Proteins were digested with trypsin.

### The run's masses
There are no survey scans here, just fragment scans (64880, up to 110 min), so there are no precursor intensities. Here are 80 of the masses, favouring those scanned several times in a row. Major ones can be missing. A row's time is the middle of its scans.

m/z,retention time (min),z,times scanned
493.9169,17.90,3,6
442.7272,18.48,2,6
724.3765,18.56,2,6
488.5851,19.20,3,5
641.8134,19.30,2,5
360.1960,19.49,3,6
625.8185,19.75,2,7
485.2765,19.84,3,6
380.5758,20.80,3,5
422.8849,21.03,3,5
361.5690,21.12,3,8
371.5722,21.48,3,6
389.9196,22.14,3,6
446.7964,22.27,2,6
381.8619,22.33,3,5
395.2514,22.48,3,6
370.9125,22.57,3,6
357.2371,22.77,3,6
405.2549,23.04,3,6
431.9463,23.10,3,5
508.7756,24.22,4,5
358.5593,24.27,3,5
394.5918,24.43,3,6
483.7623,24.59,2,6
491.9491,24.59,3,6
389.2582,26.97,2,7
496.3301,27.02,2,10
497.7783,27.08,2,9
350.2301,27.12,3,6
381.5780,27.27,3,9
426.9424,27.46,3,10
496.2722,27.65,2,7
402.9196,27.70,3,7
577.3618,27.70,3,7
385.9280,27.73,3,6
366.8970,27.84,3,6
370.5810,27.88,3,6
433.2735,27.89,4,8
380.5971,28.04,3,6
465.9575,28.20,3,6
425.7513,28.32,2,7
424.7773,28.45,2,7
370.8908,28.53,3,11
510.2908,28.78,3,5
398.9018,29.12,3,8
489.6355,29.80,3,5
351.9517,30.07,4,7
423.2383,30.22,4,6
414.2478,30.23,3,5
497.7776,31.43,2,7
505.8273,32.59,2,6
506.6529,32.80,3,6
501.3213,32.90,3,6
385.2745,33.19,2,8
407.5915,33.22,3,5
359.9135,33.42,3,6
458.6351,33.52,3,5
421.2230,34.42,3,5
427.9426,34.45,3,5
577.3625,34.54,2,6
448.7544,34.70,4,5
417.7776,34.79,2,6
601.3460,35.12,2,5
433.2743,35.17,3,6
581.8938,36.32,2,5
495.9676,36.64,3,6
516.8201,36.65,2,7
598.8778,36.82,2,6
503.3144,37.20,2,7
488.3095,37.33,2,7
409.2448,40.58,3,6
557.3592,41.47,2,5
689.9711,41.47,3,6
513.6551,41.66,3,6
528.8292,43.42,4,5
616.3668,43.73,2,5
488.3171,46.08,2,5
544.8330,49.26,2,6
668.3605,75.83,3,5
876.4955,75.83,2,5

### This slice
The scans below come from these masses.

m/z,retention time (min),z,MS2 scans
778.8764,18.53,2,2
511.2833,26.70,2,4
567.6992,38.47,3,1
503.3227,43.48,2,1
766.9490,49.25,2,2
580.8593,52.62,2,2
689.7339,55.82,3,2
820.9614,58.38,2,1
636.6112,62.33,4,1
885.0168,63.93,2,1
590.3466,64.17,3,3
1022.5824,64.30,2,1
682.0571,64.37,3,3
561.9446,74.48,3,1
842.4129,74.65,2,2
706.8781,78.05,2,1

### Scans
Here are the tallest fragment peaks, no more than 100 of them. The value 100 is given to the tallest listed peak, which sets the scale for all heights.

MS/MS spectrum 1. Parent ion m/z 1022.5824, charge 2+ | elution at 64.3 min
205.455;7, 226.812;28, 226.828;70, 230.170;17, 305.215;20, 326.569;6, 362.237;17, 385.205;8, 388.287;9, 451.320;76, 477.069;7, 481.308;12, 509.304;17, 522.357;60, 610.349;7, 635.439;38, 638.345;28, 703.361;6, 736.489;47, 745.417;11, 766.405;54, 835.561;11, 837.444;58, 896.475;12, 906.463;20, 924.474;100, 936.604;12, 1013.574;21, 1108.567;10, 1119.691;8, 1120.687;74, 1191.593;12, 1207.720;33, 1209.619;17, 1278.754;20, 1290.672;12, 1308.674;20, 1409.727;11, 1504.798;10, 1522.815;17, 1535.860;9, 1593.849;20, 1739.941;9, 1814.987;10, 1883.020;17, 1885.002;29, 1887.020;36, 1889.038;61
Suggested sequence: (tmtpro)-GFEQASPSTVTLAK(tmtpro) (0.99)
Peak identities: b6 at 924.474; y1 at 451.320; y8 at 1120.687; y2 at 522.357; b5 at 837.444; b4 at 766.405; y4 at 736.489; y3 at 635.439; y9 at 1207.720; b3 at 638.345; p-18^2 at 1013.574; b13 at 1593.849; b6-18 at 906.463; y10 at 1278.754; b10 at 1308.674; tag ion at 305.215; b1 at 362.237; b9 at 1209.619; b2 at 509.304; b12 at 1522.815; b10-18 at 1290.672; a6 at 896.475; a2 at 481.308; b9-18 at 1191.593; y6 at 936.604; b11 at 1409.727; y5 at 835.561; b12-18 at 1504.798; b8 at 1108.567; y12 at 1535.860; int(PSTV) at 385.205; a3 at 610.349

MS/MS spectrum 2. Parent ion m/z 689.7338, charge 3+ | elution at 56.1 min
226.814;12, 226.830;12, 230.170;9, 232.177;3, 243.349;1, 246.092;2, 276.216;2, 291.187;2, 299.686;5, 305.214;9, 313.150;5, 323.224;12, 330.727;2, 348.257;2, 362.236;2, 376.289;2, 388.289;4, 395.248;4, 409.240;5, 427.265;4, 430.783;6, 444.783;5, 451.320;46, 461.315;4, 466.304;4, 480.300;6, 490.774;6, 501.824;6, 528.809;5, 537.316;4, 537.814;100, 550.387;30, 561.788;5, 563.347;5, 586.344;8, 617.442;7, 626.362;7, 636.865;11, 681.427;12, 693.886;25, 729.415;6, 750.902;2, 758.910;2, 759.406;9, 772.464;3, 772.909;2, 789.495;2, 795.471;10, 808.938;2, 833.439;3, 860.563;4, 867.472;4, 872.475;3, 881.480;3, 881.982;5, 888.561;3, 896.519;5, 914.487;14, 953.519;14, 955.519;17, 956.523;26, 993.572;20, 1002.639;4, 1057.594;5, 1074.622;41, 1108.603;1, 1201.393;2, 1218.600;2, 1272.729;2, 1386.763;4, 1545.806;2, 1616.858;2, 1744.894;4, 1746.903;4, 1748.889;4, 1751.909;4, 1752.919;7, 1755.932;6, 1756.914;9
Suggested sequence: (tmtpro)-RAGVTVADPTNMVK(tmtpro) (0.99)
Peak identities: b8^2 at 537.814; y1 at 451.320; b8 at 1074.622; y2 at 550.387; b11^2 at 693.886; y6 at 993.572; y3 at 681.427; b10^2 at 636.865; y4 at 795.471; b12^2 at 759.406; tag ion at 305.214; b9^2 at 586.344; b7^2 at 480.300; b8-18^2 at 528.809; int(PTN) at 313.150; y5 at 896.519; b8-17 at 1057.594; b6^2 at 444.783; b1 at 461.315; a6 at 860.563; b11 at 1386.763; b5^2 at 395.248; b5-17 at 772.464; b6 at 888.561; b5 at 789.495; b13^2 at 808.938; b10 at 1272.729; int(NM) at 246.092; y7 at 1108.603

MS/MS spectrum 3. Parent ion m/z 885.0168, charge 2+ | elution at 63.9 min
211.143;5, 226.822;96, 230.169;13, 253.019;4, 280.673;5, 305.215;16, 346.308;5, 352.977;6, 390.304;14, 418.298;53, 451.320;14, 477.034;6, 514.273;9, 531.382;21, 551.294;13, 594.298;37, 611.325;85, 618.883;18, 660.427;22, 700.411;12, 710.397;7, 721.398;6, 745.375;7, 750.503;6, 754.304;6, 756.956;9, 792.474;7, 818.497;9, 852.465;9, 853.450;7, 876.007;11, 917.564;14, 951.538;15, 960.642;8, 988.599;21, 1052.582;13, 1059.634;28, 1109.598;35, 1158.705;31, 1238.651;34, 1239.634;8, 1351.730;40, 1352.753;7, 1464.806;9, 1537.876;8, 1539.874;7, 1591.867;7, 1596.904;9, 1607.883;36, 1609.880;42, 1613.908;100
Suggested sequence: (tmtpro)-LIEGTVAAVPPQGGR (0.99)
Peak identities: y6 at 611.325; b1 at 418.298; y14 at 1351.730; y6-17 at 594.298; y12 at 1109.598; y13 at 1238.651; b9 at 1158.705; b8 at 1059.634; b3 at 660.427; b7 at 988.599; b2 at 531.382; tag ion at 305.215; y10 at 951.538; a1 at 390.304; b6 at 917.564; y11 at 1052.582; p-18^2 at 876.007; y9 at 852.465; y5 at 514.273; b5 at 818.497; b13 at 1537.876; y7 at 710.397

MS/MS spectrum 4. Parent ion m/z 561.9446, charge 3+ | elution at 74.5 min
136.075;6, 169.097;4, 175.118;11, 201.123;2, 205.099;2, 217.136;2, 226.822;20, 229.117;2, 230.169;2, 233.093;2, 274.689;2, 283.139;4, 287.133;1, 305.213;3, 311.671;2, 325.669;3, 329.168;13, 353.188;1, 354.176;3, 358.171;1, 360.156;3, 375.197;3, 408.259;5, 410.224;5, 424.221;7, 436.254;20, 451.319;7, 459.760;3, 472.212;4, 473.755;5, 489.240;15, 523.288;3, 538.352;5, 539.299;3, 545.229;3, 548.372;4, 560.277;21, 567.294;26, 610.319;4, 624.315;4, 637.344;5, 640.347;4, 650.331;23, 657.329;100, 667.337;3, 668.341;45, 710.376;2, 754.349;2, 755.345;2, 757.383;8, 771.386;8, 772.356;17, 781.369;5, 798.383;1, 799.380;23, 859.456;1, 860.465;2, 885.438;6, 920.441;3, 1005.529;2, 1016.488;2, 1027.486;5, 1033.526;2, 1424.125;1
Suggested sequence: (tmtpro)-MMTMLDPANAER (0.99)
Peak identities: y6 at 657.329; b3 at 668.341; b2 at 567.294; b4 at 799.380; b3-18 at 650.331; y5 at 560.277; b1 at 436.254; y7 at 772.356; y4 at 489.240; y6^2 at 329.168; y1 at 175.118; a4 at 771.386; y8 at 885.438; b6 at 1027.486; a1 at 408.259; b4-18 at 781.369; a3 at 640.347; int(PAN) at 283.139; y4-17 at 472.212; int(PA) at 169.097; tag ion at 305.213; int(PANA) at 354.176; int(MLD) at 360.156; y3 at 375.197; a2 at 539.299; y7-18 at 754.349; y9 at 1016.488; int(MT-28) at 205.099; int(LD-28) at 201.123; int(MT) at 233.093; int(LD) at 229.117; y2-17 at 287.133; y3-17 at 358.171

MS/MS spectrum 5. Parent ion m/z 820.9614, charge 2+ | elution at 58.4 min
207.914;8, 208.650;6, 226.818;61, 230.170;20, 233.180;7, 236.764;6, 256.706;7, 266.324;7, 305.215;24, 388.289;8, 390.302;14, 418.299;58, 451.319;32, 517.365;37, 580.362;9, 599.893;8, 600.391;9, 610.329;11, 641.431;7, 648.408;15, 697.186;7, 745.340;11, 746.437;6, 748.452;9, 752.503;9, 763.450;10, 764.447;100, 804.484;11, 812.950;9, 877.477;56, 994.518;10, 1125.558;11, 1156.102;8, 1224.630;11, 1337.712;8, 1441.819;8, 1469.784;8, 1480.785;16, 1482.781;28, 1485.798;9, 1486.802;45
Suggested sequence: (tmtpro)-LVMNDPSEK(tmtpro) (0.99)
Peak identities: y4 at 764.447; b1 at 418.299; b5 at 877.477; b2 at 517.365; y1 at 451.319; tag ion at 305.215; b3 at 648.408; a1 at 390.302; y2 at 580.362; y4-18 at 746.437

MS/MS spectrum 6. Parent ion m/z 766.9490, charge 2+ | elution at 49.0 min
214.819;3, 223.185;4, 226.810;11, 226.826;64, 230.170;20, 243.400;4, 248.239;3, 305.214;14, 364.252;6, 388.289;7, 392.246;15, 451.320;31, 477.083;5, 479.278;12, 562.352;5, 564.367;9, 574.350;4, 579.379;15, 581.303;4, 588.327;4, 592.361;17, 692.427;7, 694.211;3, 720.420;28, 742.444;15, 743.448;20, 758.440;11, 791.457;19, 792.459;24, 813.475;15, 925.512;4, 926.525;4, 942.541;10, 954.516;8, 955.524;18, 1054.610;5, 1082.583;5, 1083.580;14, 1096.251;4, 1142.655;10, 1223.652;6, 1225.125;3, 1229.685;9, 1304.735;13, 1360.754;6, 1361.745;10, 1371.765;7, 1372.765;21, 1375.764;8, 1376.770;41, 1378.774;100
Suggested sequence: (tmtpro)-SSLQAYQK(tmtpro) (0.99)
Peak identities: y1 at 451.320; b4 at 720.420; b5 at 791.457; b3 at 592.361; b1 at 392.246; y4 at 813.475; y2 at 579.379; y3 at 742.444; tag ion at 305.214; b2 at 479.278; p-17^2 at 758.440; a3 at 564.367; b6 at 954.516; a4 at 692.427; a1 at 364.252; y6 at 1054.610; b7 at 1082.583; y2-17 at 562.352; a6 at 926.525; b3-18 at 574.350

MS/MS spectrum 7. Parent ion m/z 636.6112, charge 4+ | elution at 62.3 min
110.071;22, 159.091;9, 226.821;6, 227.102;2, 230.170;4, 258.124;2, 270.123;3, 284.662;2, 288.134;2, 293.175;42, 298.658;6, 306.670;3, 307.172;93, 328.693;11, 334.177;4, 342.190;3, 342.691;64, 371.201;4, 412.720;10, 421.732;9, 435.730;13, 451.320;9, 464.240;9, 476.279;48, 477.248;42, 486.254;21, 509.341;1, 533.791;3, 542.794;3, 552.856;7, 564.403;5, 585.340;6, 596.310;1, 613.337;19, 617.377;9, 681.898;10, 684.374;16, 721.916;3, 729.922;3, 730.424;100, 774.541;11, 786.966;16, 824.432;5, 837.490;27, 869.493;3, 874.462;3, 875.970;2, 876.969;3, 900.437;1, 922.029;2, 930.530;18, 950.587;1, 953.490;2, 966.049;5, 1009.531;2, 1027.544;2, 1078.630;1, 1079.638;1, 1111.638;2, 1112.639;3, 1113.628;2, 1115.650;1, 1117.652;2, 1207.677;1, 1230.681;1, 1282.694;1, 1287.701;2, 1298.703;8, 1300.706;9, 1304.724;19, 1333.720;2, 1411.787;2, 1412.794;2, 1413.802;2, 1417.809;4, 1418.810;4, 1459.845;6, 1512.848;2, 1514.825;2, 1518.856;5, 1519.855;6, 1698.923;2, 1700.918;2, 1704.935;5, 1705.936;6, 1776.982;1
Suggested sequence: (tmtpro)-GNHAWTLPEESSRPIIK(tmtpro) (0.99)
Peak identities: y10^2 at 730.424; b3^2 at 307.172; b4^2 at 342.691; b2 at 476.279; b6-18^2 at 477.248; y12^2 at 837.490; immonium H at 110.071; b6^2 at 486.254; b3 at 613.337; y13^2 at 930.530; b4 at 684.374; y11^2 at 786.966; b5^2 at 435.730; y4 at 774.541; y9^2 at 681.898; y1 at 451.320; y8^2 at 617.377; immonium W at 159.091; y7^2 at 552.856; y10 at 1459.845; a3 at 585.340; b3-17^2 at 298.658; y2 at 564.403; y14^2 at 966.049; b4-17^2 at 334.177; y10-17^2 at 721.916; int(WT-18) at 270.123; b7^2 at 542.794; b7-18^2 at 533.791; int(AW) at 258.124; int(PE) at 227.102; int(WT) at 288.134; b6-18 at 953.490; b3-17 at 596.310; y6^2 at 509.341

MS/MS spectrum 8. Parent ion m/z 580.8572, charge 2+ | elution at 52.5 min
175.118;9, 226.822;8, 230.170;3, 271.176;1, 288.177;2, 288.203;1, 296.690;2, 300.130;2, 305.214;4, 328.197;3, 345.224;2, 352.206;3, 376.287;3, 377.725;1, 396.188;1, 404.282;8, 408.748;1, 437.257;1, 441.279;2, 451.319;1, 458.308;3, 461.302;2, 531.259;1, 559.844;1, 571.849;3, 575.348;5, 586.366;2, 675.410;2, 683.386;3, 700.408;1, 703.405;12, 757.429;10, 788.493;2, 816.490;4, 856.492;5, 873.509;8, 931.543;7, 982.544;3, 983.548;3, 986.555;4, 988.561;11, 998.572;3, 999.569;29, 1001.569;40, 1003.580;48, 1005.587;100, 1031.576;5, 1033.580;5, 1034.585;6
Suggested sequence: (tmtpro)-VGNQLGLR (0.99)
Peak identities: b4 at 703.405; y7 at 757.429; y1 at 175.118; b6 at 873.509; b1 at 404.282; b3 at 575.348; b5 at 816.490; tag ion at 305.214; y3-17 at 328.197; a1 at 376.287; y4 at 458.308; p-18^2 at 571.849; y6-17 at 683.386; b2 at 461.302; y3 at 345.224; a4 at 675.410; y4-17 at 441.279; int(GNQ) at 300.130; y5 at 586.366; a5 at 788.493; y2-17 at 271.176; y6 at 700.408; y2 at 288.203

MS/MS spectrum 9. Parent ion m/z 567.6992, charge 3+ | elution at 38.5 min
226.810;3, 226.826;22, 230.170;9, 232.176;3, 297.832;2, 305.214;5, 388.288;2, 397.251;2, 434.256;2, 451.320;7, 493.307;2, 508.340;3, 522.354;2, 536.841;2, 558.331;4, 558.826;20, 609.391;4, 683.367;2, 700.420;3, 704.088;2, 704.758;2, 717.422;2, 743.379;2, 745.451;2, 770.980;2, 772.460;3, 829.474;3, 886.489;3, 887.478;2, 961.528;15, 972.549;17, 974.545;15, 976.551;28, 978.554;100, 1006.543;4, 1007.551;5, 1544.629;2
Suggested sequence: not identified

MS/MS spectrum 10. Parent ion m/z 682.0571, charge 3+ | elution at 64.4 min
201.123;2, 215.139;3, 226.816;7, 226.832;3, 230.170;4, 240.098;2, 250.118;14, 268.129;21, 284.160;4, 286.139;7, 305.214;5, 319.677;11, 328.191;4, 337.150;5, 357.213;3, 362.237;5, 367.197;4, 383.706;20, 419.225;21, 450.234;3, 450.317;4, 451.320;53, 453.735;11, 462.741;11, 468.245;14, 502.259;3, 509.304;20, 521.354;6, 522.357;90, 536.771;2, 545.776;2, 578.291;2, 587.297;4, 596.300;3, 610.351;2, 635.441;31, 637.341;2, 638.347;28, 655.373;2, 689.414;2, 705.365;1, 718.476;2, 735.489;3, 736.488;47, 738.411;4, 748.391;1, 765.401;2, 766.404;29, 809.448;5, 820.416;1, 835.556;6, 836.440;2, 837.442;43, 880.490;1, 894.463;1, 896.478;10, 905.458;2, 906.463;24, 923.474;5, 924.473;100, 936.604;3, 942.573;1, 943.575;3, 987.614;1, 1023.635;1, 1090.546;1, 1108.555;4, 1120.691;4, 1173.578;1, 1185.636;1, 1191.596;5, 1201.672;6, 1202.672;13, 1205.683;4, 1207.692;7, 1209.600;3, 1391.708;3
Same neutral mass as scan 1, in a different charge state and at about the same time. Shared peaks include that scan's b9, y1, y2, y3, y4, y5, y6 and y8.
Suggested sequence: (tmtpro)-GFEQASPSTVTLAK(tmtpro) (0.99)
Peak identities: b6 at 924.473; y2 at 522.357; y1 at 451.320; y4 at 736.488; b5 at 837.442; y3 at 635.441; b4 at 766.404; b3 at 638.347; b6-18 at 906.463; int(PST-18) at 268.129; b2 at 509.304; a6 at 896.478; int(PST) at 286.139; y5 at 835.556; b9-18 at 1191.596; b1 at 362.237; a5 at 809.448; tag ion at 305.214; b8 at 1108.555; a4 at 738.411; y8 at 1120.691; b11-18 at 1391.708; y6 at 936.604; b9 at 1209.600; int(TL) at 215.139; int(TV) at 201.123; a3 at 610.351; y4-18 at 718.476; b8-18 at 1090.546; b5-17 at 820.416; b4-18 at 748.391; y7 at 1023.635

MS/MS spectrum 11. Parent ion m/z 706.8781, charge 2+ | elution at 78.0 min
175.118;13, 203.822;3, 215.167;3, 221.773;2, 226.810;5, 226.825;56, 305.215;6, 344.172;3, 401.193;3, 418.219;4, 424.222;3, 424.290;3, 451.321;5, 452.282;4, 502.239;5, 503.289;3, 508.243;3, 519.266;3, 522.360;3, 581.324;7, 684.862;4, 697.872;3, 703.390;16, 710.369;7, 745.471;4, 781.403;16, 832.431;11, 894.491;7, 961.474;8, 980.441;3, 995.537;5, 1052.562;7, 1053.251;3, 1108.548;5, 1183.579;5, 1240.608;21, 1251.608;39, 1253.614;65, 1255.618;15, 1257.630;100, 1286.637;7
Suggested sequence: (tmtpro)-FEEALTGWR (0.99)
Peak identities: b4 at 781.403; y6 at 703.390; y1 at 175.118; y7 at 832.431; y8 at 961.474; b2 at 581.324; b3 at 710.369; b7 at 1052.562; b5 at 894.491; tag ion at 305.215; b6 at 995.537; y4-17 at 502.239; y3 at 418.219; b1 at 452.282; p-18^2 at 697.872; y2-17 at 344.172; a1 at 424.290; y4 at 519.266; y3-17 at 401.193

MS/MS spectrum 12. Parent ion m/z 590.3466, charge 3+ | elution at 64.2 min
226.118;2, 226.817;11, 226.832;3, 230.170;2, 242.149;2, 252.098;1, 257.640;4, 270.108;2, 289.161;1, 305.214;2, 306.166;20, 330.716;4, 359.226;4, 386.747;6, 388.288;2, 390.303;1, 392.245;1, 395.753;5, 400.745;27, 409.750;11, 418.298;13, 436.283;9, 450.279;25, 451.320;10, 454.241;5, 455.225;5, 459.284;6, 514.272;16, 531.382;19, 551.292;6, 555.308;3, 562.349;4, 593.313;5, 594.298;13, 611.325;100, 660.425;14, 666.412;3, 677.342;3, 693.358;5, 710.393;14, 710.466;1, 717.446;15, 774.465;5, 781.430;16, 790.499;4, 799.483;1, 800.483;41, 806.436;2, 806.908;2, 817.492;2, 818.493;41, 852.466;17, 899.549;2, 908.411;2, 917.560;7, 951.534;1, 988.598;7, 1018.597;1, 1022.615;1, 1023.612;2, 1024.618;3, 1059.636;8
The same neutral mass as scan 3, in a different charge state and at about the same time. The peaks in common include that scan's b6, b7, b8, y5, y6, y7, y9 and y10.
Suggested sequence: (tmtpro)-LIEGTVAAVPPQGGR (0.99)
Peak identities: y6 at 611.325; b5 at 818.493; b5-18 at 800.483; y6^2 at 306.166; b2 at 531.382; y9 at 852.466; y8 at 781.430; y5 at 514.272; b4 at 717.446; b3 at 660.425; y7 at 710.393; b1 at 418.298; y6-17 at 594.298; b8 at 1059.636; b6 at 917.560; b7 at 988.598; y5^2 at 257.640; a5 at 790.499; y12^2 at 555.308; tag ion at 305.214; int(VAA) at 242.149; b6-18 at 899.549; int(PQ) at 226.118; y3 at 289.161; a1 at 390.303; y10 at 951.534

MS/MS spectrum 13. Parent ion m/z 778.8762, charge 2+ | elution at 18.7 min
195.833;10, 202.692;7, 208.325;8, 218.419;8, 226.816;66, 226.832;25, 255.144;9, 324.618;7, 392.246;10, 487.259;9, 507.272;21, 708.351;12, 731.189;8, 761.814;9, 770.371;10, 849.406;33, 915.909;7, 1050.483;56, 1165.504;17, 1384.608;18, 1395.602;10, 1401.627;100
Suggested sequence: (tmtpro)-SN(deam)SNSSSTSQPR (0.80)
Peak identities: y10 at 1050.483; y8 at 849.406; b2 at 507.272; y11 at 1165.504; b4 at 708.351; b1 at 392.246; p-17^2 at 770.371; y4 at 487.259; y2-17 at 255.144

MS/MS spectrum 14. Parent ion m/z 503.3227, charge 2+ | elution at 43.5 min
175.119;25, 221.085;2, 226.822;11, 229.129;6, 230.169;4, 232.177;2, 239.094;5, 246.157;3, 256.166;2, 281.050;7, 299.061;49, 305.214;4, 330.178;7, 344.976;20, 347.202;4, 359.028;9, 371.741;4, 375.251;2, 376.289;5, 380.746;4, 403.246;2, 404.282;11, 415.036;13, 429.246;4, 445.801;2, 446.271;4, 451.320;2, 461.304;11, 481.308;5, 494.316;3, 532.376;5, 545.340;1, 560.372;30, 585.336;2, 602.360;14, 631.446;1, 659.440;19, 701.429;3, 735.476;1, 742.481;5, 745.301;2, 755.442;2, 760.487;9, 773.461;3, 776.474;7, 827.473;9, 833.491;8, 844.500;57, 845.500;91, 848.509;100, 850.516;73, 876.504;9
Suggested sequence: (tmtpro)-VGVVTAR (0.99)
Peak identities: b3 at 560.372; y1 at 175.119; b4 at 659.440; y6 at 602.360; b1 at 404.282; b2 at 461.304; b5 at 760.487; y3-17 at 330.178; y2-17 at 229.129; a3 at 532.376; b5-18 at 742.481; a1 at 376.289; tag ion at 305.214; y4-17 at 429.246; y3 at 347.202; y4 at 446.271; p-18^2 at 494.316; y2 at 246.157; int(GVV) at 256.166; y6-17 at 585.336; a4 at 631.446; y5 at 545.340

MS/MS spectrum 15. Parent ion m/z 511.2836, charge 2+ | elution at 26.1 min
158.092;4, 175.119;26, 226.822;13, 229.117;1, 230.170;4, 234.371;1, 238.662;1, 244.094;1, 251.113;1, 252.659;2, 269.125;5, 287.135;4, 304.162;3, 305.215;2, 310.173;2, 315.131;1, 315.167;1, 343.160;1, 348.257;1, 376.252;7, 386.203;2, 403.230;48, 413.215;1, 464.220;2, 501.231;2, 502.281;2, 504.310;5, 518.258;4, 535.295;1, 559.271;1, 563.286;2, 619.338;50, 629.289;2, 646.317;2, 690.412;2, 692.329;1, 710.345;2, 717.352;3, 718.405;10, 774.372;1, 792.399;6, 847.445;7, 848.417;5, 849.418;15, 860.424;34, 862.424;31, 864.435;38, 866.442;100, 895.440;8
Suggested sequence: not identified

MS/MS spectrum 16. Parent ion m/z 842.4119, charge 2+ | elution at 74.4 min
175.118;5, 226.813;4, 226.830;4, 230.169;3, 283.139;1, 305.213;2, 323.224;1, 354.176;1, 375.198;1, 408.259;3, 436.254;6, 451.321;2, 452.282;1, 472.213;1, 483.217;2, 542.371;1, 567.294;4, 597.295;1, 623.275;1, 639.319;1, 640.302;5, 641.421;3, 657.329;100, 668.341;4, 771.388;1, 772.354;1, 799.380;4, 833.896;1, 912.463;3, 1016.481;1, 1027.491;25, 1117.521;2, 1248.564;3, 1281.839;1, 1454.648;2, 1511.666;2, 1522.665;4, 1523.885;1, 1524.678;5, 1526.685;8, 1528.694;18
The same neutral mass as scan 4, at another charge and at about the same time. Shared peaks include scan 4's b3, b4, b6, y1, y3, y6, y7 and y9.
Suggested sequence: (tmtpro)-MMTMLDPANAER (0.99)
Peak identities: y6 at 657.329; b6 at 1027.491; b1 at 436.254; y1 at 175.118; y6-17 at 640.302; b2 at 567.294; b4 at 799.380; b3 at 668.341; a1 at 408.259; b5 at 912.463; y11 at 1248.564; tag ion at 305.213; y10 at 1117.521; int(PANAE) at 483.217; y6-18 at 639.319; y4-17 at 472.213; int(PANA) at 354.176; y9 at 1016.481; y7 at 772.354; int(PAN) at 283.139; a4 at 771.388; y3 at 375.198; p-17^2 at 833.896

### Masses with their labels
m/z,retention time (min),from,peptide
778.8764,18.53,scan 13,(tmtpro)-SN(deam)SNSSSTSQPR (uncertain)
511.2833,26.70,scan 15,no label
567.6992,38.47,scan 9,no label
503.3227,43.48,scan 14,(tmtpro)-VGVVTAR
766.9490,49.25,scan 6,(tmtpro)-SSLQAYQK(tmtpro)
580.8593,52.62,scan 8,(tmtpro)-VGNQLGLR
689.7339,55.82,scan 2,(tmtpro)-RAGVTVADPTNMVK(tmtpro)
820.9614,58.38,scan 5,(tmtpro)-LVMNDPSEK(tmtpro)
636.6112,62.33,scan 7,(tmtpro)-GNHAWTLPEESSRPIIK(tmtpro)
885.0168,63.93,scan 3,(tmtpro)-LIEGTVAAVPPQGGR
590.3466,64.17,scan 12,(tmtpro)-LIEGTVAAVPPQGGR
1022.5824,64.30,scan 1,(tmtpro)-GFEQASPSTVTLAK(tmtpro)
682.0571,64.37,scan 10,(tmtpro)-GFEQASPSTVTLAK(tmtpro)
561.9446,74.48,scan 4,(tmtpro)-MMTMLDPANAER
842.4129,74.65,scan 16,(tmtpro)-MMTMLDPANAER
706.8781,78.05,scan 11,(tmtpro)-FEEALTGWR